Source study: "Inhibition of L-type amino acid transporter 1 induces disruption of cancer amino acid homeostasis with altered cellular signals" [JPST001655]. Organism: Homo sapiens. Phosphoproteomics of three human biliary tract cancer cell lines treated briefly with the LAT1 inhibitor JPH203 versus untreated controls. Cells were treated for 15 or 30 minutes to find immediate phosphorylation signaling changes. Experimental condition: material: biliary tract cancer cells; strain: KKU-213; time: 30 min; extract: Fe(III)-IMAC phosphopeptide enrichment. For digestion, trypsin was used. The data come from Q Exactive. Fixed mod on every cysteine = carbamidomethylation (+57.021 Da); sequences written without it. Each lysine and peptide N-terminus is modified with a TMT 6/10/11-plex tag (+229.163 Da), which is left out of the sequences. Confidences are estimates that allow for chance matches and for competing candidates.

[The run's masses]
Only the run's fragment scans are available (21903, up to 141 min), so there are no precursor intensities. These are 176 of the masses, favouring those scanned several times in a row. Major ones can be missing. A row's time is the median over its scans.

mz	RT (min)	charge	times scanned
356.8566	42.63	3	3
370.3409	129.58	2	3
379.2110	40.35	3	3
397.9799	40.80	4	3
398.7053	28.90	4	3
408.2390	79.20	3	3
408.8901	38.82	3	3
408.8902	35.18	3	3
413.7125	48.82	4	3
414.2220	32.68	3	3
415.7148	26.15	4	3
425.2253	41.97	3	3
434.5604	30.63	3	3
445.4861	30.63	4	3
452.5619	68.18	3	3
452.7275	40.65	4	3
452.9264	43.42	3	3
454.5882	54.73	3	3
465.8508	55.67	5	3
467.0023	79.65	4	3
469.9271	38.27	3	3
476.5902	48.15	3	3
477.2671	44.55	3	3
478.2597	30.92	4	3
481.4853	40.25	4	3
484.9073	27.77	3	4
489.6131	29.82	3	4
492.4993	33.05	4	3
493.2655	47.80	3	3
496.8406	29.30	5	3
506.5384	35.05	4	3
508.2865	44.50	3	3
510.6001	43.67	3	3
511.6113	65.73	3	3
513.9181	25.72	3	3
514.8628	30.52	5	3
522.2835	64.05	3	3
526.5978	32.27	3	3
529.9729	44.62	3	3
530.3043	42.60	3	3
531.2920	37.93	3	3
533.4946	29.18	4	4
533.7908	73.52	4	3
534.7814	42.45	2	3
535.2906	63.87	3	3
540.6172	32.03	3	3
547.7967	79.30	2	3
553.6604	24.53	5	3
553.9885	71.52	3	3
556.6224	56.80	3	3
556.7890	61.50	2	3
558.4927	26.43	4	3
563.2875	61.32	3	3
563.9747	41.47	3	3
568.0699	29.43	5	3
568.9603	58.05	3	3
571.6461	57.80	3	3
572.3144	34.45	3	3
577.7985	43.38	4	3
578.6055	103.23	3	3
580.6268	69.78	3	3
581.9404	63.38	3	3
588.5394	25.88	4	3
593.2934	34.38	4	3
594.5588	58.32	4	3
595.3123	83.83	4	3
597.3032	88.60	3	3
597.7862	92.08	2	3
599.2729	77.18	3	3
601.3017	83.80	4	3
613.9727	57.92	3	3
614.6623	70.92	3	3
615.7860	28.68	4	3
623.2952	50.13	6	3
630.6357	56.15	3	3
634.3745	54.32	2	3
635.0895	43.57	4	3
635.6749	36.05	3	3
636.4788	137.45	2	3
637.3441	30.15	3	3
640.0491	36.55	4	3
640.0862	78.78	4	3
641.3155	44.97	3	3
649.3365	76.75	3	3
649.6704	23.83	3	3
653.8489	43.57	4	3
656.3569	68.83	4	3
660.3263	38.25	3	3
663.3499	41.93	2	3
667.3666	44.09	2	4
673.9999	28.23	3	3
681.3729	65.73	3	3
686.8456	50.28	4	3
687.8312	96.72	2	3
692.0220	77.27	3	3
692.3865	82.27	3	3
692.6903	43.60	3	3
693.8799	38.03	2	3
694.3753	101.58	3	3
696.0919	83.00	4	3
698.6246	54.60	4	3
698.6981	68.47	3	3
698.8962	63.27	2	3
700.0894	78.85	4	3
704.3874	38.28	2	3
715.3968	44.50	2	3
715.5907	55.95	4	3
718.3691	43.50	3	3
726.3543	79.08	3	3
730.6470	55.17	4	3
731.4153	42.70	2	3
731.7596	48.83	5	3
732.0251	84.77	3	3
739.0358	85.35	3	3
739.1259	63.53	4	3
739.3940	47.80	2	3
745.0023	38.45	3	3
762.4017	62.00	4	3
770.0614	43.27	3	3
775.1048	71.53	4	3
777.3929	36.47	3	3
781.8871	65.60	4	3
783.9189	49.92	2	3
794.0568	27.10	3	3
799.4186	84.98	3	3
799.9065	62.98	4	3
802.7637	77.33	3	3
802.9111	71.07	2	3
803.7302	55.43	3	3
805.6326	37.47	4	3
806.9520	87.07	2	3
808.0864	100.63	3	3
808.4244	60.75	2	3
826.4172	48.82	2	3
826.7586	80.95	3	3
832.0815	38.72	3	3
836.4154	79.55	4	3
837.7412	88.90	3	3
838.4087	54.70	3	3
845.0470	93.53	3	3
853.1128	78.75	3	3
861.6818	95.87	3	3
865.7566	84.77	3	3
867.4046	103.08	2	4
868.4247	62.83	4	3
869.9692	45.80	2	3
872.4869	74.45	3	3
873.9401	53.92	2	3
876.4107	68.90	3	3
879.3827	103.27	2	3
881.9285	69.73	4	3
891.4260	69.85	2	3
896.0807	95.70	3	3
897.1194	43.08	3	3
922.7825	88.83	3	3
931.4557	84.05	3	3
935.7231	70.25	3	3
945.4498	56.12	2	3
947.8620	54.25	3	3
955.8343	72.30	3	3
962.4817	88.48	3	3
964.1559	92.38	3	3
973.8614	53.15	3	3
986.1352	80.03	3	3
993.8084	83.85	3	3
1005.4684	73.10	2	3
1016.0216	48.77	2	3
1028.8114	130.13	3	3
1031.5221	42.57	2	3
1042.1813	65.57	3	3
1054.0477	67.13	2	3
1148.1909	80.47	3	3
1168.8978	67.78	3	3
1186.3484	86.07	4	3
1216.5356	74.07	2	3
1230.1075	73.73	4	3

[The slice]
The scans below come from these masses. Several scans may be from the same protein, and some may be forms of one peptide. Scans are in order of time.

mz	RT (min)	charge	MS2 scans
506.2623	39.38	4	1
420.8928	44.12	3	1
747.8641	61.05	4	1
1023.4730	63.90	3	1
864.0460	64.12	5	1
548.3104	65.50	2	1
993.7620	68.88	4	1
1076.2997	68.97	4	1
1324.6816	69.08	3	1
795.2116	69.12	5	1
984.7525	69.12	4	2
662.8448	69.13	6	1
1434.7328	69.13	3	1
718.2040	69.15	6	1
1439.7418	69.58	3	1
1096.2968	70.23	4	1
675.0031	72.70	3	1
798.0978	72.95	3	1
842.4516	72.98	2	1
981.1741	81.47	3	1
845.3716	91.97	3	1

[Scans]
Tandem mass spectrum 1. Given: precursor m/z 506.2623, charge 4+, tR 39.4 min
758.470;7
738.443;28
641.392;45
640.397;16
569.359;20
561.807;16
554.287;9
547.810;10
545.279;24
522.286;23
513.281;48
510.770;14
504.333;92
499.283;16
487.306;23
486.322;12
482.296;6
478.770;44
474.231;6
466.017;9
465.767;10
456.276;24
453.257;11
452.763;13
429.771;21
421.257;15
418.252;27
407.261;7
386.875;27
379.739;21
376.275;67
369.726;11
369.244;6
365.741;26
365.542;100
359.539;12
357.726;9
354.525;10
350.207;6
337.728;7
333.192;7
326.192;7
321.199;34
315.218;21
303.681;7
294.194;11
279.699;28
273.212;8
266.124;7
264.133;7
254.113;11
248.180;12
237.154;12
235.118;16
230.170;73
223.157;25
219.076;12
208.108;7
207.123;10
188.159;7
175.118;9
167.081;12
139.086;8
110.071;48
Hits:
1. RSLATM[Oxidation]DS[Phospho]PPHQK, probability 99%
Source protein: Mediator of DNA damage checkpoint protein 1 (MDC1, Q14676)
Explained peaks: 376.275 (y1) | 504.333 (y2) | 641.392 (y3) | 321.199 (y3++) | 738.443 (y4) | 369.726 (y4++) | 418.252 (y5++) | 237.154 (b2++) | 758.470 (b5) | 379.739 (b5++) | 453.257 (b6++) | 510.770 (b7++) | 486.322 (y2-H2O) | 487.306 (y2-NH3) | 452.763 (y6-H3PO4++) | 456.276 (b2-NH3) | 569.359 (b3-NH3) | 640.397 (b4-NH3) | 545.279 (b8-H3PO4++) | 207.123 (internal PH-CO) | 235.118 (internal PH) | 266.124 (internal HQ) | 110.071 (immonium H) | 230.170 (tag ion)

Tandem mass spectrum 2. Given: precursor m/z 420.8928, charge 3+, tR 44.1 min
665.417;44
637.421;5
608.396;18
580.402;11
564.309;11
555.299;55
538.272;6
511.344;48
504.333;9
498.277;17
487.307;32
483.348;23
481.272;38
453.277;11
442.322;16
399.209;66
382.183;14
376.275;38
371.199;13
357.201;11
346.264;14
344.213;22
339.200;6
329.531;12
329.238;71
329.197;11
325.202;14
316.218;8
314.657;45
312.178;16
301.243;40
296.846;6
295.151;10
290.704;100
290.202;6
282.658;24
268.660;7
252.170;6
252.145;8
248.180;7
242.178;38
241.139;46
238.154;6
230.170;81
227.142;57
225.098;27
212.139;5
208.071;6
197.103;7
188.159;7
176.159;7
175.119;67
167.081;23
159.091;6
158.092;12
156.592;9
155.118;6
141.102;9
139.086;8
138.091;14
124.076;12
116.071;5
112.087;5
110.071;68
Hits:
1. VLS[Phospho]PGVSHR, probability 99%
Source protein: Mediator of DNA damage checkpoint protein 1 (MDC1, Q14676)
Explained peaks: 175.119 (y1) | 312.178 (y2) | 156.592 (y2++) | 399.209 (y3) | 498.277 (y4) | 555.299 (y5) | 329.238 (b1) | 442.322 (b2) | 158.092 (y1-NH3) | 295.151 (y2-NH3) | 382.183 (y3-NH3) | 538.272 (y5-NH3) | 511.344 (b3-H3PO4) | 608.396 (b4-H3PO4) | 665.417 (b5-H3PO4) | 301.243 (a1) | 110.071 (immonium H) | 112.087 (immonium R-NH3) | 230.170 (tag ion)

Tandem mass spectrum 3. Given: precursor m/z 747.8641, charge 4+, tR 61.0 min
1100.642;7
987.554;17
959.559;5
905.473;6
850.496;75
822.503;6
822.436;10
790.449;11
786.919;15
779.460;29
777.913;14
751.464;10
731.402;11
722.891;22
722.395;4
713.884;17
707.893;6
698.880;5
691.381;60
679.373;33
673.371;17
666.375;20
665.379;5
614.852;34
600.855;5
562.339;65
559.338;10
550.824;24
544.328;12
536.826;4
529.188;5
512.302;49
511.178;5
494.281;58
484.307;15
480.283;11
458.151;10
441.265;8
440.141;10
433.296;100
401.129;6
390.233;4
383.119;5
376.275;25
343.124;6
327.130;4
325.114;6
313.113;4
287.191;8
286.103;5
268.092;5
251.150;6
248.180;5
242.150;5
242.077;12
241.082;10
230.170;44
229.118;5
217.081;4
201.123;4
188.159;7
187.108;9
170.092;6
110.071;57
Hits:
1. GPGAPGLAHLQESQAGS[Phospho]DTDVEEGK, probability 60%
2. GPGAPGLAHLQESQAGSDT[Phospho]DVEEGK, probability 35%
Source protein: Mediator of DNA damage checkpoint protein 1 (MDC1, Q14676)
Explained peaks, taking the likeliest candidate: 376.275 (y1) | 433.296 (y2) | 562.339 (y3) | 691.381 (y4) | 790.449 (y5) | 905.473 (y6) | 287.191 (b1) | 441.265 (b3) | 512.302 (b4) | 666.375 (b6) | 779.460 (b7) | 850.496 (b8) | 987.554 (b9) | 494.281 (b9++) | 1100.642 (b10) | 550.824 (b10++) | 614.852 (b11++) | 679.373 (b12++) | 722.891 (b13++) | 786.919 (b14++) | 822.436 (b15++) | 544.328 (y3-H2O) | 673.371 (y4-H2O) | 713.884 (b13-H2O++) | 777.913 (b14-H2O++) | 484.307 (a4) | 751.464 (a7) | 822.503 (a8) | 959.559 (a9) | 201.123 (internal VE-CO) | 217.081 (internal ES) | 229.118 (internal VE) | 242.150 (internal LQ) | 251.150 (internal HL) | 110.071 (immonium H) | 230.170 (tag ion)

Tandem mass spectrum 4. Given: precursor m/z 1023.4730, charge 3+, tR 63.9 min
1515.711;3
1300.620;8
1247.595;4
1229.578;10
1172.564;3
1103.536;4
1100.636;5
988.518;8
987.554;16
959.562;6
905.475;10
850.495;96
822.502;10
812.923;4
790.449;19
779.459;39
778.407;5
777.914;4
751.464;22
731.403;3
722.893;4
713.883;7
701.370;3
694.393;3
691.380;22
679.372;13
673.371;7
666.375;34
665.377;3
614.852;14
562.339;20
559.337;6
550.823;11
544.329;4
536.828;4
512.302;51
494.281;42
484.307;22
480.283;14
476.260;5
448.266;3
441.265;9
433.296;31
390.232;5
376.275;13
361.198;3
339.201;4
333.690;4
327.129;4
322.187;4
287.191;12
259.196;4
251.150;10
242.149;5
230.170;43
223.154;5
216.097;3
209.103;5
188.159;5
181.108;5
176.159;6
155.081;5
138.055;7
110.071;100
Hits:
1. GPGAPGLAHLQES[Phospho]QAGSDT[Phospho]DVEEGK, probability 90%
2. GPGAPGLAHLQES[Phospho]QAGS[Phospho]DTDVEEGK, probability 5%
Source protein: Mediator of DNA damage checkpoint protein 1 (MDC1, Q14676)
Explained peaks, taking the likeliest candidate: 376.275 (y1) | 433.296 (y2) | 562.339 (y3) | 691.380 (y4) | 790.449 (y5) | 905.475 (y6) | 287.191 (b1) | 441.265 (b3) | 512.302 (b4) | 666.375 (b6) | 779.459 (b7) | 850.495 (b8) | 987.554 (b9) | 494.281 (b9++) | 1100.636 (b10) | 550.823 (b10++) | 614.852 (b11++) | 679.372 (b12++) | 544.329 (y3-H2O) | 673.371 (y4-H2O) | 988.518 (y7-H3PO4) | 1103.536 (y8-H3PO4) | 1247.595 (y10-H3PO4) | 713.883 (b13-H3PO4++) | 777.914 (b14-H3PO4++) | 259.196 (a1) | 484.307 (a4) | 751.464 (a7) | 822.502 (a8) | 959.562 (a9) | 155.081 (internal PG) | 181.108 (internal AH-CO) | 209.103 (internal AH) | 216.097 (internal AGS) | 223.154 (internal HL-CO) | 242.149 (internal LQ) | 251.150 (internal HL) | 322.187 (internal LAH) | 339.201 (internal APGL) | 476.260 (internal PGLAH) | 110.071 (immonium H) | 230.170 (tag ion)

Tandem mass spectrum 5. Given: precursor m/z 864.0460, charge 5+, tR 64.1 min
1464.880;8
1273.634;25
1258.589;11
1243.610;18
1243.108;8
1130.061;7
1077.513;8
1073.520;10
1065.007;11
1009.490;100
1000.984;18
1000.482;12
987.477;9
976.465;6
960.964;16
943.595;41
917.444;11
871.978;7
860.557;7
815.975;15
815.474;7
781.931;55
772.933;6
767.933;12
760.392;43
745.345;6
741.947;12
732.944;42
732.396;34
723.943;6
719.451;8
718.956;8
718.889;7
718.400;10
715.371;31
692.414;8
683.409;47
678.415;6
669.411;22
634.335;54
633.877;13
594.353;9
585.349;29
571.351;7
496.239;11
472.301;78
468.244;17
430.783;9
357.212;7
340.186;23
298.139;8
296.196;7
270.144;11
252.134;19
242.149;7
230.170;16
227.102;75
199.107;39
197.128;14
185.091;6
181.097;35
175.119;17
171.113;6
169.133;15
Hits:
1. SSVKT[Phospho]PEPVVPTAPELQPSTSTDQPVTSEPTSQVTR, probability 90%
Source protein: Mediator of DNA damage checkpoint protein 1 (MDC1, Q14676)
Explained peaks: 175.119 (y1) | 715.371 (y13++) | 917.444 (y17++) | 960.964 (y18++) | 1009.490 (y19++) | 1073.520 (y20++) | 1130.061 (y21++) | 1243.108 (y23++) | 860.557 (b4) | 430.783 (b4++) | 634.335 (b7++) | 732.396 (b9++) | 781.931 (b10++) | 987.477 (y9-NH3) | 1000.482 (y19-H2O++) | 1000.984 (y19-NH3++) | 1065.007 (y20-NH3++) | 943.595 (b5-H3PO4) | 472.301 (b5-H3PO4++) | 585.349 (b7-H3PO4++) | 633.877 (b8-H3PO4++) | 683.409 (b9-H3PO4++) | 1464.880 (b10-H3PO4) | 732.944 (b10-H3PO4++) | 772.933 (b10-H2O++) | 871.978 (b12-H2O++) | 169.133 (internal PV-CO) | 171.113 (internal PT-CO) | 181.097 (internal PT-H2O) | 185.091 (internal PS) | 197.128 (internal PV) | 199.107 (internal PT) | 227.102 (internal PE) | 242.149 (internal LQ) | 252.134 (internal PTA-H2O) | 270.144 (internal PTA) | 296.196 (internal PVV) | 298.139 (internal APE) | 340.186 (internal PEL) | 468.244 (internal PELQ) | 496.239 (internal PTAPE) | 230.170 (tag ion) | 1243.610 (y23++ iso1)

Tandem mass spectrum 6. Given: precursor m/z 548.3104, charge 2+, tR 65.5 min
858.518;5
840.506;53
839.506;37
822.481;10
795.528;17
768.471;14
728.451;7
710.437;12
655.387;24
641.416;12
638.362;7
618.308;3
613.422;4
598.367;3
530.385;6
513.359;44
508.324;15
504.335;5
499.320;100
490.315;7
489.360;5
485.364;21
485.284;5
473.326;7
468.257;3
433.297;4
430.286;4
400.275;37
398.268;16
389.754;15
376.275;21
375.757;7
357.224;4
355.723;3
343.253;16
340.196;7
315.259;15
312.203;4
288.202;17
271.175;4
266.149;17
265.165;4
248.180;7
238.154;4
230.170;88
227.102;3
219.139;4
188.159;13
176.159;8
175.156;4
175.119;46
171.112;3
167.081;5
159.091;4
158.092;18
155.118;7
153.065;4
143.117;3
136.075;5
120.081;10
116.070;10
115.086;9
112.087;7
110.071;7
Hits:
1. LGLQS[Phospho]LR, probability 99%
Source protein: ADP-ribosylation factor 4 (ARF4, P18085)
Explained peaks: 175.119 (y1) | 288.202 (y2) | 343.253 (b1) | 400.275 (b2) | 513.359 (b3) | 641.416 (b4) | 158.092 (y1-NH3) | 271.175 (y2-NH3) | 357.224 (y3-H3PO4) | 485.284 (y4-H3PO4) | 598.367 (y5-H3PO4) | 655.387 (y6-H3PO4) | 710.437 (b5-H3PO4) | 315.259 (a1) | 485.364 (a3) | 613.422 (a4) | 499.320 (prec-H3PO4++) | 143.117 (internal GL-CO) | 171.112 (internal GL) | 112.087 (immonium R-NH3) | 230.170 (tag ion)

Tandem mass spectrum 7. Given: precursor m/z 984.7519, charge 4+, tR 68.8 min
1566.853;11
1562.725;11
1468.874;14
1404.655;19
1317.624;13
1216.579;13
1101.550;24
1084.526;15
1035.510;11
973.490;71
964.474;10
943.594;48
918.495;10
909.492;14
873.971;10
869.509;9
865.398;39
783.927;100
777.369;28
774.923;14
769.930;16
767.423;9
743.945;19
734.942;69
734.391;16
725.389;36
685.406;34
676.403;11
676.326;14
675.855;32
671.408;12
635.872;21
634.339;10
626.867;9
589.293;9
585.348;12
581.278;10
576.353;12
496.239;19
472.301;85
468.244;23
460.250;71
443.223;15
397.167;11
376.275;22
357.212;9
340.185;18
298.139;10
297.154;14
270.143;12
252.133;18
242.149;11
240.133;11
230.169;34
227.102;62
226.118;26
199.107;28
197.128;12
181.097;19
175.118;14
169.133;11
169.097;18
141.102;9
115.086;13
Hits:
1. S[Phospho]SVKTPETVVPTAPELQASASTDQPVTSEPTSR, probability 75%
2. SSVKT[Phospho]PETVVPTAPELQASASTDQPVTSEPTSR, probability 20%
Source protein: Mediator of DNA damage checkpoint protein 1 (MDC1, Q14676)
Explained peaks, taking the likeliest candidate: 175.118 (y1) | 460.250 (y4) | 589.293 (y5) | 676.326 (y6) | 777.369 (y7) | 973.490 (y9) | 1101.550 (y10) | 1216.579 (y11) | 1317.624 (y12) | 1404.655 (y13) | 1562.725 (y15) | 397.167 (b1) | 634.339 (b7++) | 734.391 (b9++) | 1566.853 (b10) | 783.927 (b10++) | 918.495 (b13++) | 443.223 (y4-NH3) | 1084.526 (y10-NH3) | 943.594 (b5-H3PO4) | 472.301 (b5-H3PO4++) | 585.348 (b7-H3PO4++) | 635.872 (b8-H3PO4++) | 675.855 (b8-H2O++) | 685.406 (b9-H3PO4++) | 725.389 (b9-H2O++) | 1468.874 (b10-H3PO4) | 734.942 (b10-H3PO4++) | 774.923 (b10-H2O++) | 873.971 (b12-H2O++) | 869.509 (b13-H3PO4++) | 909.492 (b13-H2O++) | 141.102 (internal AP-CO) | 169.097 (internal AP) | 169.133 (internal VP-CO) | 181.097 (internal TP-H2O) | 197.128 (internal VP) | 199.107 (internal TP) | 226.118 (internal QP) | 227.102 (internal PE) | 242.149 (internal LQ) | 252.133 (internal PTA-H2O) | 270.143 (internal PTA) | 298.139 (internal APE) | 340.185 (internal PEL) | 468.244 (internal PELQ) | 496.239 (internal PTAPE) | 230.169 (tag ion)

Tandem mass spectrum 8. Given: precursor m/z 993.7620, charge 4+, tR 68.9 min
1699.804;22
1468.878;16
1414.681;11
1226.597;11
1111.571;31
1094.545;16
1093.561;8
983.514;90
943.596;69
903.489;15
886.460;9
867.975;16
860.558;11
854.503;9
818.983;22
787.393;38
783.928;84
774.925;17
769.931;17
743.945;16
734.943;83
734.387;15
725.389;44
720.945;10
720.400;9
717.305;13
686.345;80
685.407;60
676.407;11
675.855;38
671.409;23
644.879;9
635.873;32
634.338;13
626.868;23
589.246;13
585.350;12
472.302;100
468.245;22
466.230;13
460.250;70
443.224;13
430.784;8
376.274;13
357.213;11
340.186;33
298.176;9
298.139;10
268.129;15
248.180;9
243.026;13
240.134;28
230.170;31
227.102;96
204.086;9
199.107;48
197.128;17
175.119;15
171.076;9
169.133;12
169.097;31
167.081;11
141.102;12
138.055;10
Hits:
1. SSVKT[Phospho]PETVVPAAPELQPSTSTDQPVTPEPTSR, probability 98%
Source protein: Mediator of DNA damage checkpoint protein 1 (MDC1, Q14676)
Explained peaks: 175.119 (y1) | 460.250 (y4) | 686.345 (y6) | 787.393 (y7) | 886.460 (y8) | 983.514 (y9) | 1111.571 (y10) | 1226.597 (y11) | 1414.681 (y13) | 1699.804 (y16) | 860.558 (b4) | 430.784 (b4++) | 634.338 (b7++) | 783.928 (b10++) | 867.975 (b12++) | 903.489 (b13++) | 443.224 (y4-NH3) | 1093.561 (y10-H2O) | 1094.545 (y10-NH3) | 943.596 (b5-H3PO4) | 472.302 (b5-H3PO4++) | 585.350 (b7-H3PO4++) | 635.873 (b8-H3PO4++) | 675.855 (b8-H2O++) | 685.407 (b9-H3PO4++) | 725.389 (b9-H2O++) | 1468.878 (b10-H3PO4) | 734.943 (b10-H3PO4++) | 774.925 (b10-H2O++) | 818.983 (b12-H3PO4++) | 854.503 (b13-H3PO4++) | 141.102 (internal PA-CO) | 169.097 (internal PA) | 169.133 (internal VP-CO) | 197.128 (internal VP) | 199.107 (internal TP) | 227.102 (internal PE) | 240.134 (internal PAA) | 298.139 (internal APE) | 298.176 (internal PVT) | 340.186 (internal PEL) | 466.230 (internal PAAPE) | 468.245 (internal PELQ) | 589.246 (internal PSTSTD) | 230.170 (tag ion)

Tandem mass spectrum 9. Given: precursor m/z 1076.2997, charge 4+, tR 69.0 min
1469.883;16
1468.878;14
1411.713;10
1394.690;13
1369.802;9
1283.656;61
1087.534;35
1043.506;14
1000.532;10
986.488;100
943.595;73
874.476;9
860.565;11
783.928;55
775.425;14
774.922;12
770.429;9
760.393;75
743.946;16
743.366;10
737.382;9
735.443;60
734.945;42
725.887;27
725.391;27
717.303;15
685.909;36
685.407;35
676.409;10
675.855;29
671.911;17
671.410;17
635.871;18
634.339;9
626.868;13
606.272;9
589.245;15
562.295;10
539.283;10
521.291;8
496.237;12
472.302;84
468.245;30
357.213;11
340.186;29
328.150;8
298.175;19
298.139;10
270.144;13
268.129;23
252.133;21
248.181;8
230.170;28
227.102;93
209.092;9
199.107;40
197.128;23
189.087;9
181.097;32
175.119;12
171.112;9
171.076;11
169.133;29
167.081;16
Hits:
1. SSVKT[Phospho]PETVVPTAPELQPSTSTDQPVTPEPTSQATR, probability 70%
2. S[Phospho]SVKTPETVVPTAPELQPSTSTDQPVTPEPTSQATR, probability 10%
3. SS[Phospho]VKTPETVVPTAPELQPSTSTDQPVTPEPTSQATR, probability 5%
Source protein: Mediator of DNA damage checkpoint protein 1 (MDC1, Q14676)
Explained peaks, taking the likeliest candidate: 175.119 (y1) | 562.295 (y5) | 760.393 (y7) | 986.488 (y9) | 1087.534 (y10) | 1283.656 (y12) | 1411.713 (y13) | 860.565 (b4) | 521.291 (b5++) | 634.339 (b7++) | 783.928 (b10++) | 743.366 (y7-NH3) | 1394.690 (y13-NH3) | 943.595 (b5-H3PO4) | 472.302 (b5-H3PO4++) | 635.871 (b8-H3PO4++) | 675.855 (b8-H2O++) | 1369.802 (b9-H3PO4) | 685.407 (b9-H3PO4++) | 725.391 (b9-H2O++) | 725.887 (b9-NH3++) | 1468.878 (b10-H3PO4) | 734.945 (b10-H3PO4++) | 774.922 (b10-H2O++) | 169.133 (internal VP-CO) | 171.076 (internal ST-H2O) | 171.112 (internal PT-CO) | 181.097 (internal PT-H2O) | 189.087 (internal ST) | 197.128 (internal VP) | 199.107 (internal PT) | 209.092 (internal PE-H2O) | 227.102 (internal PE) | 252.133 (internal PTA-H2O) | 270.144 (internal PTA) | 298.139 (internal APE) | 298.175 (internal VPT) | 328.150 (internal PET) | 340.186 (internal PEL) | 468.245 (internal PELQ) | 496.237 (internal PTAPE) | 589.245 (internal PSTSTD) | 230.170 (tag ion) | 685.909 (b9-H3PO4++ iso1) | 735.443 (b10-H3PO4++ iso1) | 775.425 (b10-H2O++ iso1) | 1469.883 (b10-H3PO4 iso1)

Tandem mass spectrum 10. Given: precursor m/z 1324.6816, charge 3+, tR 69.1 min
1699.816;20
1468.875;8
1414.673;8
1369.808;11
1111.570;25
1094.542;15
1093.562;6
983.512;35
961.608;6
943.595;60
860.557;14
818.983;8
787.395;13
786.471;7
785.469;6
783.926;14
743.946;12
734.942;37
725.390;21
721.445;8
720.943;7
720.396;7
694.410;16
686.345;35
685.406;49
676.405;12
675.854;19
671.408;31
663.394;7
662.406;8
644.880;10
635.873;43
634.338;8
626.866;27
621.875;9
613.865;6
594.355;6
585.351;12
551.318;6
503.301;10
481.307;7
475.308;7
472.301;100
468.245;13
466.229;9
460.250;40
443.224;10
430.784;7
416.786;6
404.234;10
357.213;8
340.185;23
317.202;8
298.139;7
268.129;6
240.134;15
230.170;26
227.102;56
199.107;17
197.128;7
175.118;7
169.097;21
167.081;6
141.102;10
Same neutral mass as scan 8, at another charge and at about the same time. The peaks in common include scan 8's y1, y4, y6, y7, y9, y10, y13 and y16.
Hits:
1. SSVKT[Phospho]PETVVPAAPELQPSTSTDQPVTPEPTSR, probability 80%
2. SSVKTPET[Phospho]VVPAAPELQPSTSTDQPVTPEPTSR, probability 20%
Source protein: Mediator of DNA damage checkpoint protein 1 (MDC1, Q14676)
Explained peaks, taking the likeliest candidate: 175.118 (y1) | 460.250 (y4) | 686.345 (y6) | 787.395 (y7) | 983.512 (y9) | 1111.570 (y10) | 1414.673 (y13) | 1699.816 (y16) | 317.202 (b1) | 404.234 (b2) | 503.301 (b3) | 860.557 (b4) | 430.784 (b4++) | 634.338 (b7++) | 783.926 (b10++) | 443.224 (y4-NH3) | 1093.562 (y10-H2O) | 1094.542 (y10-NH3) | 943.595 (b5-H3PO4) | 472.301 (b5-H3PO4++) | 585.351 (b7-H3PO4++) | 635.873 (b8-H3PO4++) | 675.854 (b8-H2O++) | 1369.808 (b9-H3PO4) | 685.406 (b9-H3PO4++) | 725.390 (b9-H2O++) | 1468.875 (b10-H3PO4) | 734.942 (b10-H3PO4++) | 818.983 (b12-H3PO4++) | 475.308 (a3) | 141.102 (internal PA-CO) | 169.097 (internal PA) | 197.128 (internal VP) | 199.107 (internal TP) | 227.102 (internal PE) | 240.134 (internal PAA) | 298.139 (internal APE) | 340.185 (internal PEL) | 466.229 (internal PAAPE) | 468.245 (internal PELQ) | 230.170 (tag ion)

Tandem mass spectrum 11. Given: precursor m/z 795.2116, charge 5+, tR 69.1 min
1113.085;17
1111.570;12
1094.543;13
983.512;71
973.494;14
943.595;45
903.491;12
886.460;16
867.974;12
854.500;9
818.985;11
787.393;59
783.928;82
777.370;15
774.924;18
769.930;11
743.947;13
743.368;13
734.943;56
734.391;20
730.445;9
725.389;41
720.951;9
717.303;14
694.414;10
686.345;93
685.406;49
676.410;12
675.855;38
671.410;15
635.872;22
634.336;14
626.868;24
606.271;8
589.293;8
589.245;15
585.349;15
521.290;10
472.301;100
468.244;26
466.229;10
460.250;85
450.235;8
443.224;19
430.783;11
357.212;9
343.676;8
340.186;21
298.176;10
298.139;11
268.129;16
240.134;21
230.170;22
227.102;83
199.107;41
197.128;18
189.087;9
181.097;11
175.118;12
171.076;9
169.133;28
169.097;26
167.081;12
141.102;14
The same neutral mass as scan 8, at another charge and at about the same time. The peaks in common include scan 8's b13++, y1, y4, y6, y7, y8, y9 and y10.
Hits:
1. SSVKT[Phospho]PETVVPAAPELQPSTSTDQPVTPEPTSR, probability 85%
2. SS[Phospho]VKTPETVVPAAPELQPSTSTDQPVTPEPTSR, probability 10%
3. S[Phospho]SVKTPETVVPAAPELQPSTSTDQPVTPEPTSR, probability 5%
Source protein: Mediator of DNA damage checkpoint protein 1 (MDC1, Q14676)
Explained peaks, taking the likeliest candidate: 175.118 (y1) | 460.250 (y4) | 589.293 (y5) | 686.345 (y6) | 343.676 (y6++) | 787.393 (y7) | 886.460 (y8) | 983.512 (y9) | 1111.570 (y10) | 430.783 (b4++) | 521.290 (b5++) | 634.336 (b7++) | 734.391 (b9++) | 783.928 (b10++) | 867.974 (b12++) | 903.491 (b13++) | 443.224 (y4-NH3) | 1094.543 (y10-NH3) | 943.595 (b5-H3PO4) | 472.301 (b5-H3PO4++) | 585.349 (b7-H3PO4++) | 635.872 (b8-H3PO4++) | 675.855 (b8-H2O++) | 685.406 (b9-H3PO4++) | 725.389 (b9-H2O++) | 734.943 (b10-H3PO4++) | 774.924 (b10-H2O++) | 818.985 (b12-H3PO4++) | 854.500 (b13-H3PO4++) | 141.102 (internal PA-CO) | 169.097 (internal PA) | 169.133 (internal VP-CO) | 171.076 (internal ST-H2O) | 181.097 (internal TP-H2O) | 189.087 (internal ST) | 197.128 (internal VP) | 199.107 (internal TP) | 227.102 (internal PE) | 240.134 (internal PAA) | 298.139 (internal APE) | 298.176 (internal PVT) | 340.186 (internal PEL) | 466.229 (internal PAAPE) | 468.244 (internal PELQ) | 589.245 (internal PSTSTD) | 230.170 (tag ion)

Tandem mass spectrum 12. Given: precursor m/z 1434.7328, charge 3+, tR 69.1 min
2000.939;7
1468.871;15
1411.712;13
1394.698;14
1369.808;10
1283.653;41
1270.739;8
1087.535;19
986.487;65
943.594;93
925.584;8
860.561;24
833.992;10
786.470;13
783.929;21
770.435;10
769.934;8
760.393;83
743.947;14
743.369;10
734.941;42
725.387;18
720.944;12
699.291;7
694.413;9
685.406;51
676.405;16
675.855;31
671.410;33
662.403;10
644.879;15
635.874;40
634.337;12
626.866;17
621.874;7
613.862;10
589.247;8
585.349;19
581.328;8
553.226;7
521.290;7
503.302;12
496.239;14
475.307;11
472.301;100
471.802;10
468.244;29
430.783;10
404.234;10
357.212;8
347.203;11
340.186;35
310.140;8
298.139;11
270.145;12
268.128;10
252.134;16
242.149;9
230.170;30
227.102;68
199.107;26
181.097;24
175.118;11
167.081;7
Hits:
1. SSVKT[Phospho]PETVVPTAPELQPSTSTDQPVTPEPTSQATR, probability 90%
Source protein: Mediator of DNA damage checkpoint protein 1 (MDC1, Q14676)
Explained peaks: 175.118 (y1) | 347.203 (y3) | 760.393 (y7) | 986.487 (y9) | 1087.535 (y10) | 1283.653 (y12) | 1411.712 (y13) | 404.234 (b2) | 503.302 (b3) | 860.561 (b4) | 430.783 (b4++) | 521.290 (b5++) | 634.337 (b7++) | 783.929 (b10++) | 743.369 (y7-NH3) | 1394.698 (y13-NH3) | 943.594 (b5-H3PO4) | 472.301 (b5-H3PO4++) | 585.349 (b7-H3PO4++) | 1270.739 (b8-H3PO4) | 635.874 (b8-H3PO4++) | 675.855 (b8-H2O++) | 1369.808 (b9-H3PO4) | 685.406 (b9-H3PO4++) | 725.387 (b9-H2O++) | 1468.871 (b10-H3PO4) | 734.941 (b10-H3PO4++) | 833.992 (b12-H3PO4++) | 475.307 (a3) | 181.097 (internal PT-H2O) | 199.107 (internal PT) | 227.102 (internal PE) | 242.149 (internal LQ) | 252.134 (internal PTA-H2O) | 270.145 (internal PTA) | 298.139 (internal APE) | 340.186 (internal PEL) | 468.244 (internal PELQ) | 496.239 (internal PTAPE) | 589.247 (internal PSTSTD) | 230.170 (tag ion)

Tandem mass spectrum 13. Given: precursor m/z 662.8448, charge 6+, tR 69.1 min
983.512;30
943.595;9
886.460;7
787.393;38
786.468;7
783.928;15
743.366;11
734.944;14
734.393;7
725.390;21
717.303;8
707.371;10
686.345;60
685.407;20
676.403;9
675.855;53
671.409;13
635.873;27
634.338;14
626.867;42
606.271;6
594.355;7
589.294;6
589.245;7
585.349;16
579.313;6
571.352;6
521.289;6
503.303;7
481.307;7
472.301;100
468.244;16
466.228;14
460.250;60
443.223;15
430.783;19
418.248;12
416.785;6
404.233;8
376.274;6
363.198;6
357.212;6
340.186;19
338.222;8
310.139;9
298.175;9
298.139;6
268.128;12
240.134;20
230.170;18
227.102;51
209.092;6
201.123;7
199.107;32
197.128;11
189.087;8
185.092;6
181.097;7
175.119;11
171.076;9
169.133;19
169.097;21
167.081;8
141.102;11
The same neutral mass as scan 11, at another charge and at about the same time. Recurring here: that scan's b10++, y1, y4, y5, y6, y7, y8 and y9.
Hits:
1. SSVKT[Phospho]PETVVPAAPELQPSTSTDQPVTPEPTSR, probability 99%
Source protein: Mediator of DNA damage checkpoint protein 1 (MDC1, Q14676)
Explained peaks: 175.119 (y1) | 363.198 (y3) | 460.250 (y4) | 589.294 (y5) | 686.345 (y6) | 787.393 (y7) | 886.460 (y8) | 983.512 (y9) | 404.233 (b2) | 503.303 (b3) | 430.783 (b4++) | 521.289 (b5++) | 634.338 (b7++) | 734.393 (b9++) | 783.928 (b10++) | 443.223 (y4-NH3) | 943.595 (b5-H3PO4) | 472.301 (b5-H3PO4++) | 585.349 (b7-H3PO4++) | 635.873 (b8-H3PO4++) | 675.855 (b8-H2O++) | 685.407 (b9-H3PO4++) | 725.390 (b9-H2O++) | 734.944 (b10-H3PO4++) | 141.102 (internal PA-CO) | 167.081 (internal PS-H2O) | 169.097 (internal PA) | 169.133 (internal VP-CO) | 171.076 (internal ST-H2O) | 181.097 (internal TP-H2O) | 185.092 (internal PS) | 189.087 (internal ST) | 197.128 (internal VP) | 199.107 (internal TP) | 201.123 (internal TV) | 209.092 (internal PE-H2O) | 227.102 (internal PE) | 240.134 (internal PAA) | 298.139 (internal APE) | 298.175 (internal PVT) | 340.186 (internal PEL) | 466.228 (internal PAAPE) | 468.244 (internal PELQ) | 579.313 (internal PAAPEL) | 589.245 (internal PSTSTD) | 230.170 (tag ion)

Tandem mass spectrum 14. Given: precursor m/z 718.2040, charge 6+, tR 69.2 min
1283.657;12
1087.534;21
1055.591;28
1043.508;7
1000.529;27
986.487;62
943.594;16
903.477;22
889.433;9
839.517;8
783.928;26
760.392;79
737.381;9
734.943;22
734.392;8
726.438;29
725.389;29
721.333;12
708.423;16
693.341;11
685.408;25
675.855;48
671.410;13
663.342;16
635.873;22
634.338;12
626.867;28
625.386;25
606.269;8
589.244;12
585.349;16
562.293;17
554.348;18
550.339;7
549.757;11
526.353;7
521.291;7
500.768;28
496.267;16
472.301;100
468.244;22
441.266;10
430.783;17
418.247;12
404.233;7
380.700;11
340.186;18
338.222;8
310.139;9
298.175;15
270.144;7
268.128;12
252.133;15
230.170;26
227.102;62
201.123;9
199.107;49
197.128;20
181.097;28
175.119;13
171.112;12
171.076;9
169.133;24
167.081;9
Hits:
1. SSVKT[Phospho]PETVVPTAPELQPSTSTDQPVTPEPTSQATR as its M+2 isotope, probability 85%
Source protein: Mediator of DNA damage checkpoint protein 1 (MDC1, Q14676)
Explained peaks: 175.119 (y1) | 562.293 (y5) | 663.342 (y6) | 760.392 (y7) | 380.700 (y7++) | 889.433 (y8) | 986.487 (y9) | 1087.534 (y10) | 1283.657 (y12) | 404.233 (b2) | 430.783 (b4++) | 521.291 (b5++) | 634.338 (b7++) | 734.392 (b9++) | 783.928 (b10++) | 943.594 (b5-H3PO4) | 472.301 (b5-H3PO4++) | 585.349 (b7-H3PO4++) | 635.873 (b8-H3PO4++) | 675.855 (b8-H2O++) | 685.408 (b9-H3PO4++) | 725.389 (b9-H2O++) | 734.943 (b10-H3PO4++) | 169.133 (internal VP-CO) | 171.112 (internal PT-CO) | 181.097 (internal PT-H2O) | 197.128 (internal VP) | 199.107 (internal PT) | 201.123 (internal TV) | 227.102 (internal PE) | 252.133 (internal PTA-H2O) | 270.144 (internal PTA) | 298.175 (internal VPT) | 340.186 (internal PEL) | 468.244 (internal PELQ) | 589.244 (internal PSTSTD) | 230.170 (tag ion)

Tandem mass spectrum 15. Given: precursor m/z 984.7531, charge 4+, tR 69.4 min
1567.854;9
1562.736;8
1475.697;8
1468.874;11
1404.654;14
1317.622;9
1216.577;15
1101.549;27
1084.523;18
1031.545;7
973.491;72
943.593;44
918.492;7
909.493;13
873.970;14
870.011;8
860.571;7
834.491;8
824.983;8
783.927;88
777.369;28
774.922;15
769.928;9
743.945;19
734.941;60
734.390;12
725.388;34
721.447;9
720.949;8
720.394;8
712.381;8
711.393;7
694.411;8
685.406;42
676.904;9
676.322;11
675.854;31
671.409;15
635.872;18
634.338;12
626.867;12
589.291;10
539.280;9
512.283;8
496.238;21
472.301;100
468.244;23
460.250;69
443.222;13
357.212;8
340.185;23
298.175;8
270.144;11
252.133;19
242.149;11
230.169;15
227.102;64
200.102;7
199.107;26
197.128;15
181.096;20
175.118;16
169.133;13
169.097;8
Hits:
1. SSVKT[Phospho]PETVVPTAPELQASASTDQPVTSEPTSR, probability 80%
2. S[Phospho]SVKTPETVVPTAPELQASASTDQPVTSEPTSR, probability 10%
3. SS[Phospho]VKTPETVVPTAPELQASASTDQPVTSEPTSR, probability 5%
Source protein: Mediator of DNA damage checkpoint protein 1 (MDC1, Q14676)
Explained peaks, taking the likeliest candidate: 175.118 (y1) | 460.250 (y4) | 589.291 (y5) | 676.322 (y6) | 777.369 (y7) | 973.491 (y9) | 1101.549 (y10) | 1216.577 (y11) | 1317.622 (y12) | 1404.654 (y13) | 1475.697 (y14) | 1562.736 (y15) | 634.338 (b7++) | 734.390 (b9++) | 783.927 (b10++) | 918.492 (b13++) | 1031.545 (b15++) | 443.222 (y4-NH3) | 1084.523 (y10-NH3) | 943.593 (b5-H3PO4) | 472.301 (b5-H3PO4++) | 512.283 (b5-H2O++) | 635.872 (b8-H3PO4++) | 675.854 (b8-H2O++) | 685.406 (b9-H3PO4++) | 725.388 (b9-H2O++) | 1468.874 (b10-H3PO4) | 734.941 (b10-H3PO4++) | 774.922 (b10-H2O++) | 873.970 (b12-H2O++) | 909.493 (b13-H2O++) | 169.097 (internal AP) | 169.133 (internal VP-CO) | 181.096 (internal PT-H2O) | 197.128 (internal VP) | 199.107 (internal PT) | 200.102 (internal QA) | 227.102 (internal PE) | 242.149 (internal LQ) | 252.133 (internal PTA-H2O) | 270.144 (internal PTA) | 298.175 (internal VPT) | 340.185 (internal PEL) | 468.244 (internal PELQ) | 496.238 (internal PTAPE) | 539.280 (internal KT[Phospho]) | 230.169 (tag ion)

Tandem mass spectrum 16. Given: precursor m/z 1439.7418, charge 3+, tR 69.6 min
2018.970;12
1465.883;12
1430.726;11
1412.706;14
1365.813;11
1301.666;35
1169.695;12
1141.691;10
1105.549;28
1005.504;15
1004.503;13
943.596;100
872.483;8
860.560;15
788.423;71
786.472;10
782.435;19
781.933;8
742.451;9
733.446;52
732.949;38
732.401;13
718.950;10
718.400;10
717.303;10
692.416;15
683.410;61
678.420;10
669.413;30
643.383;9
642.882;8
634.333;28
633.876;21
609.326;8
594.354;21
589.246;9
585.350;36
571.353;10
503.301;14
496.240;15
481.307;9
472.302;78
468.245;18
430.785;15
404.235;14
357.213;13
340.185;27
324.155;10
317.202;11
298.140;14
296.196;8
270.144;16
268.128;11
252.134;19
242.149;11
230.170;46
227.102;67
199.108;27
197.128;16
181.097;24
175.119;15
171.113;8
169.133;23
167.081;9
Hits:
1. SSVKT[Phospho]PEPVVPTAPELQPSTSTDQPVTSEPTSQVTR as its M+1 isotope, probability 70%
2. SSVKT[Phospho]PEPVVPTAPELQPSTSTDQ[Deamidated]PVTSEPTSQVTR, probability 15%
Source protein: Mediator of DNA damage checkpoint protein 1 (MDC1, Q14676)
Explained peaks, taking the likeliest candidate: 175.119 (y1) | 788.423 (y7) | 1004.503 (y9) | 1105.549 (y10) | 1301.666 (y12) | 317.202 (b1) | 404.235 (b2) | 503.301 (b3) | 860.560 (b4) | 430.785 (b4++) | 634.333 (b7++) | 732.401 (b9++) | 781.933 (b10++) | 1412.706 (y13-NH3) | 943.596 (b5-H3PO4) | 472.302 (b5-H3PO4++) | 1169.695 (b7-H3PO4) | 585.350 (b7-H3PO4++) | 633.876 (b8-H3PO4++) | 1365.813 (b9-H3PO4) | 683.410 (b9-H3PO4++) | 732.949 (b10-H3PO4++) | 169.133 (internal PV-CO) | 171.113 (internal PT-CO) | 181.097 (internal PT-H2O) | 197.128 (internal PV) | 199.108 (internal PT) | 227.102 (internal PE) | 242.149 (internal LQ) | 252.134 (internal PTA-H2O) | 270.144 (internal PTA) | 296.196 (internal PVV) | 298.140 (internal APE) | 324.155 (internal PEP) | 340.185 (internal PEL) | 468.245 (internal PELQ) | 496.240 (internal PTAPE) | 589.246 (internal PSTSTD) | 609.326 (internal PTAPEL) | 230.170 (tag ion) | 733.446 (b10-H3PO4++ iso1) | 782.435 (b10++ iso1) | 1005.504 (y9 iso1)

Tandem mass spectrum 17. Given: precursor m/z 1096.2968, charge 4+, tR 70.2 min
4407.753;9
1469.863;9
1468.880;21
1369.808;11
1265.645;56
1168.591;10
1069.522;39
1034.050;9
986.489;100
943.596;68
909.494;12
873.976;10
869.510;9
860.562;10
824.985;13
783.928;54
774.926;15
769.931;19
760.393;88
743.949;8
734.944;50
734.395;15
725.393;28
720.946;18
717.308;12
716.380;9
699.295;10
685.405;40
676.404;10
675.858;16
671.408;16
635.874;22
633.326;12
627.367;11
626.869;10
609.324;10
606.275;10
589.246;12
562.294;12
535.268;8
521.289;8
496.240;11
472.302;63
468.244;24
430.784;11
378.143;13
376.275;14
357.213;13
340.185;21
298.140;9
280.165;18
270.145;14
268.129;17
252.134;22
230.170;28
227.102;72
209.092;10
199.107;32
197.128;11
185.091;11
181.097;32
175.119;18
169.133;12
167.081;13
Against scan 12, this peptide measures about 79.98 Da heavier. Shared peaks include scan 12's b4, b4++, b5++, b10++, y1, y7 and y9.
Hits:
1. SSVKT[Phospho]PETVVPTAPELQPSTSTDQPVT[Phospho]PEPTSQATR, probability 90%
Source protein: Mediator of DNA damage checkpoint protein 1 (MDC1, Q14676)
Explained peaks: 175.119 (y1) | 562.294 (y5) | 760.393 (y7) | 986.489 (y9) | 860.562 (b4) | 430.784 (b4++) | 521.289 (b5++) | 734.395 (b9++) | 783.928 (b10++) | 1069.522 (y10-H3PO4) | 535.268 (y10-H3PO4++) | 1168.591 (y11-H3PO4) | 1265.645 (y12-H3PO4) | 633.326 (y12-H3PO4++) | 943.596 (b5-H3PO4) | 472.302 (b5-H3PO4++) | 635.874 (b8-H3PO4++) | 675.858 (b8-H2O++) | 1369.808 (b9-H3PO4) | 685.405 (b9-H3PO4++) | 725.393 (b9-H2O++) | 1468.880 (b10-H3PO4) | 734.944 (b10-H3PO4++) | 774.926 (b10-H2O++) | 873.976 (b12-H2O++) | 869.510 (b13-H3PO4++) | 909.494 (b13-H2O++) | 167.081 (internal PS-H2O) | 169.133 (internal VP-CO) | 181.097 (internal PT-H2O) | 185.091 (internal PS) | 197.128 (internal VP) | 199.107 (internal PT) | 209.092 (internal PE-H2O) | 227.102 (internal PE) | 252.134 (internal PTA-H2O) | 270.145 (internal PTA) | 298.140 (internal APE) | 340.185 (internal PEL) | 378.143 (internal PVT[Phospho]) | 468.244 (internal PELQ) | 496.240 (internal PTAPE) | 589.246 (internal PSTSTD) | 609.324 (internal PTAPEL) | 230.170 (tag ion)

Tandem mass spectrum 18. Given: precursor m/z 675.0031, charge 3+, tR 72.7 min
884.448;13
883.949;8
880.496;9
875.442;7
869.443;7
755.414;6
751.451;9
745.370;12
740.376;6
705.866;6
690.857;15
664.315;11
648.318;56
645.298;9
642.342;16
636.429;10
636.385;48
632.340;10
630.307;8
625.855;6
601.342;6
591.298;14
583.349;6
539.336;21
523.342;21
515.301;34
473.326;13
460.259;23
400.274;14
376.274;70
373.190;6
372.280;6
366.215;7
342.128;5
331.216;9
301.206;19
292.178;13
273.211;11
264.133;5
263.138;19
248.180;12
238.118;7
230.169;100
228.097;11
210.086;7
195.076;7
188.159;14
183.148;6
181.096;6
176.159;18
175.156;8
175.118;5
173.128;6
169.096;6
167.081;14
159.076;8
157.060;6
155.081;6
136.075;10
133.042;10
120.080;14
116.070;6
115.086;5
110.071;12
Hits:
1. AVDSS[Phospho]SMREDLFK, probability 40%
2. AVDS[Phospho]SSMREDLFK, probability 35%
3. AVDSSS[Phospho]MREDLFK, probability 20%
Source protein: Transcription elongation regulator 1 (TCERG1, O14776)
Explained peaks, taking the likeliest candidate: 376.274 (y1) | 523.342 (y2) | 636.429 (y3) | 751.451 (y4) | 880.496 (y5) | 301.206 (b1) | 400.274 (b2) | 515.301 (b3) | 705.866 (y10-H3PO4++) | 645.298 (b10-H3PO4++) | 273.211 (a1) | 372.280 (a2) | 642.342 (prec-H3PO4+++) | 120.080 (immonium F) | 230.169 (tag ion)

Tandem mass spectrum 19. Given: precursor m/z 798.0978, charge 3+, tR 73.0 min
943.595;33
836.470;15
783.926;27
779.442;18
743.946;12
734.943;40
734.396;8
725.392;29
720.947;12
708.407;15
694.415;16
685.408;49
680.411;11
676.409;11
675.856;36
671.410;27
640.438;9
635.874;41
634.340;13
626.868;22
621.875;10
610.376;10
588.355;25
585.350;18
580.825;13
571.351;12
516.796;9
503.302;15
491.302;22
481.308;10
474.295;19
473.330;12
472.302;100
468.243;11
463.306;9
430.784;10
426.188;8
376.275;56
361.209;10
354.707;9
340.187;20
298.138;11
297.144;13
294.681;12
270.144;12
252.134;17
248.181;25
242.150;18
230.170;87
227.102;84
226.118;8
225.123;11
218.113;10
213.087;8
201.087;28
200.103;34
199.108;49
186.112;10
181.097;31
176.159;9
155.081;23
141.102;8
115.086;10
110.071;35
Hits:
1. SSVKT[Phospho]PETVVPTAPELQA, probability 70%
Source protein: Mediator of DNA damage checkpoint protein 1 (MDC1, Q14676), if the peptide is right
Explained peaks: 218.113 (y2) | 503.302 (b3) | 430.784 (b4++) | 634.340 (b7++) | 734.396 (b9++) | 783.926 (b10++) | 200.103 (y2-H2O) | 201.087 (y2-NH3) | 943.595 (b5-H3PO4) | 472.302 (b5-H3PO4++) | 585.350 (b7-H3PO4++) | 635.874 (b8-H3PO4++) | 675.856 (b8-H2O++) | 685.408 (b9-H3PO4++) | 725.392 (b9-H2O++) | 734.943 (b10-H3PO4++) | 252.134 (internal PTA-H2O) | 270.144 (internal PTA) | 298.138 (internal APE) | 340.187 (internal PEL) | 468.243 (internal PELQ) | 230.170 (tag ion)

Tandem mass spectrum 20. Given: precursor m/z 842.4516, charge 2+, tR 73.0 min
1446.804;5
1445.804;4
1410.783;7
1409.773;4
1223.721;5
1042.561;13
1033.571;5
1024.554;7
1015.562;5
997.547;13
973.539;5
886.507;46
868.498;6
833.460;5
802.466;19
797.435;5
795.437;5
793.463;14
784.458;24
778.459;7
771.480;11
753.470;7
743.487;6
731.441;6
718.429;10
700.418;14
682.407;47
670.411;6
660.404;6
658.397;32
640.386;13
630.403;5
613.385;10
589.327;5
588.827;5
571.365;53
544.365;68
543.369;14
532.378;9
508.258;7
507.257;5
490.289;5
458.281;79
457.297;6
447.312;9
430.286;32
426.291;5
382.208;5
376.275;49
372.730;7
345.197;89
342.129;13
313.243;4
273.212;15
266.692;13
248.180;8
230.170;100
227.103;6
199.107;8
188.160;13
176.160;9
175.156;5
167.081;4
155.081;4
Hits:
1. DLISLDSS[Phospho]PAK, probability 99%
Source protein: Transcription factor SOX-13 (SOX13, Q9UN79)
Explained peaks: 376.275 (y1) | 447.312 (y2) | 544.365 (y3) | 345.197 (b1) | 458.281 (b2) | 571.365 (b3) | 658.397 (b4) | 771.480 (b5) | 886.507 (b6) | 973.539 (b7) | 613.385 (y4-H3PO4) | 700.418 (y5-H3PO4) | 1015.562 (y8-H3PO4) | 640.386 (b4-H2O) | 753.470 (b5-H2O) | 868.498 (b6-H2O) | 1042.561 (b8-H3PO4) | 430.286 (a2) | 543.369 (a3) | 630.403 (a4) | 743.487 (a5) | 793.463 (prec-H3PO4++) | 230.170 (tag ion)

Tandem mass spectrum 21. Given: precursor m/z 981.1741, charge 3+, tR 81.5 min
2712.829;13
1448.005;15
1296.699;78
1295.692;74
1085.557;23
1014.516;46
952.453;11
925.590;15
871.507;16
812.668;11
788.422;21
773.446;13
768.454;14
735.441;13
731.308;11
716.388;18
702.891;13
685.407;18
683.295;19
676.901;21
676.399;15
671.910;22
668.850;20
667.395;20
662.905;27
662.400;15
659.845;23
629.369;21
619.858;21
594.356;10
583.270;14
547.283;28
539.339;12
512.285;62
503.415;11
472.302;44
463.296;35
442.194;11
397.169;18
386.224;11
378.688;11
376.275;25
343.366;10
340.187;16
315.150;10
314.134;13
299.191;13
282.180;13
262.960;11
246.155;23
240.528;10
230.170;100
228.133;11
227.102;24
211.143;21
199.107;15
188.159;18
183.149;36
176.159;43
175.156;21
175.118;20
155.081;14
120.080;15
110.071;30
Hits:
1. S[Phospho]SVKT[Phospho]PESIVPIAPELQPSTSR, probability 60%
2. S[Phospho]SVKTPES[Phospho]IVPIAPELQPSTSR, probability 35%
Source protein: Mediator of DNA damage checkpoint protein 1 (MDC1, Q14676)
Explained peaks, taking the likeliest candidate: 175.118 (y1) | 547.283 (y5) | 788.422 (y7) | 1014.516 (y9) | 1085.557 (y10) | 1295.692 (y12) | 397.169 (b1) | 583.270 (b3) | 386.224 (b2-H3PO4) | 512.285 (b5-H3PO4++) | 668.850 (b8-H3PO4++) | 282.180 (internal PIA) | 314.134 (internal PES) | 340.187 (internal PEL) | 230.170 (tag ion) | 1296.699 (y12 iso1)

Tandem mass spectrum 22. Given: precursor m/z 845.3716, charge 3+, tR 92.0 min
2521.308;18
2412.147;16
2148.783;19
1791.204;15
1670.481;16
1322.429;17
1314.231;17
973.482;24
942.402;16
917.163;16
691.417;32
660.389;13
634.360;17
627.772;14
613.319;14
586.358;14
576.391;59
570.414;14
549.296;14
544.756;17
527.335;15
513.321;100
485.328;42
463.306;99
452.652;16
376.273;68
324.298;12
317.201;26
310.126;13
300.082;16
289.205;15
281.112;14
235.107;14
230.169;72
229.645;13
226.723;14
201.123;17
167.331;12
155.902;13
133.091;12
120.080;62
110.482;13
Hits:
1. SPVFS[Phospho]DEDS[Phospho]DLDFDISK, probability 99%
Source protein: U3 small nucleolar ribonucleoprotein protein MPP10 (MPHOSPH10, O00566)
Explained peaks: 376.273 (y1) | 463.306 (y2) | 576.391 (y3) | 691.417 (y4) | 317.201 (b1) | 513.321 (b3) | 660.389 (b4) | 973.482 (b7-H3PO4) | 289.205 (a1) | 485.328 (a3) | 201.123 (internal IS) | 120.080 (immonium F) | 230.169 (tag ion)

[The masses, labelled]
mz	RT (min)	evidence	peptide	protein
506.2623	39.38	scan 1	RSLATM[Oxidation]DS[Phospho]PPHQK	MDC1
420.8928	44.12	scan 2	VLS[Phospho]PGVSHR	MDC1
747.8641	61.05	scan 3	GPGAPGLAHLQESQAGS[Phospho]DTDVEEGK (site uncertain)	MDC1
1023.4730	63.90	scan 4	GPGAPGLAHLQES[Phospho]QAGSDT[Phospho]DVEEGK (site uncertain)	MDC1
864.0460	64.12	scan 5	SSVKT[Phospho]PEPVVPTAPELQPSTSTDQPVTSEPTSQVTR	MDC1
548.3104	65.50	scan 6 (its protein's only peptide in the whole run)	LGLQS[Phospho]LR	ARF4 (rests on one peptide)
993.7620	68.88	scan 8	SSVKT[Phospho]PETVVPAAPELQPSTSTDQPVTPEPTSR	MDC1
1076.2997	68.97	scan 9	SSVKT[Phospho]PETVVPTAPELQPSTSTDQPVTPEPTSQATR (site uncertain)	MDC1
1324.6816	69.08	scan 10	SSVKT[Phospho]PETVVPAAPELQPSTSTDQPVTPEPTSR (site uncertain)	MDC1
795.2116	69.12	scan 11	SSVKT[Phospho]PETVVPAAPELQPSTSTDQPVTPEPTSR (site uncertain)	MDC1
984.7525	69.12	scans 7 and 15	SSVKT[Phospho]PETVVPTAPELQASASTDQPVTSEPTSR (site uncertain)	MDC1
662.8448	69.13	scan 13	SSVKT[Phospho]PETVVPAAPELQPSTSTDQPVTPEPTSR	MDC1
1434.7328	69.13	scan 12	SSVKT[Phospho]PETVVPTAPELQPSTSTDQPVTPEPTSQATR	MDC1
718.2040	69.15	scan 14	SSVKT[Phospho]PETVVPTAPELQPSTSTDQPVTPEPTSQATR as its M+2 isotope	MDC1
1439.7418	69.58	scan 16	SSVKT[Phospho]PEPVVPTAPELQPSTSTDQPVTSEPTSQVTR as its M+1 isotope (uncertain)	MDC1
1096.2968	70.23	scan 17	SSVKT[Phospho]PETVVPTAPELQPSTSTDQPVT[Phospho]PEPTSQATR	MDC1
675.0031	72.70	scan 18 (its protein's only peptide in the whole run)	AVDSS[Phospho]SMREDLFK (site uncertain)	TCERG1 (rests on one peptide)
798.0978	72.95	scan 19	SSVKT[Phospho]PETVVPTAPELQA (uncertain)	MDC1, if the peptide is right
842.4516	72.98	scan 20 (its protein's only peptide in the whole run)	DLISLDSS[Phospho]PAK	SOX13 (rests on one peptide)
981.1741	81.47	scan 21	S[Phospho]SVKT[Phospho]PESIVPIAPELQPSTSR (site uncertain)	MDC1
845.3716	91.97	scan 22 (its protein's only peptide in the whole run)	SPVFS[Phospho]DEDS[Phospho]DLDFDISK	MPHOSPH10 (rests on one peptide)

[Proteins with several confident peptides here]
- Scans 1, 2, 3, 4, 5, 7, 8, 9, 10, 11, 12, 13, 14, 15, 16, 17 and 21: 8 peptides of Mediator of DNA damage checkpoint protein 1 (MDC1, Q14676). These scans cover residues 106-114, 360-384, 1153-1188, 1440-1475, 1481-1513, 1522-1554, 1563-1584 and 1813-1825 of its 2089 residues. Scan 19 may belong here too.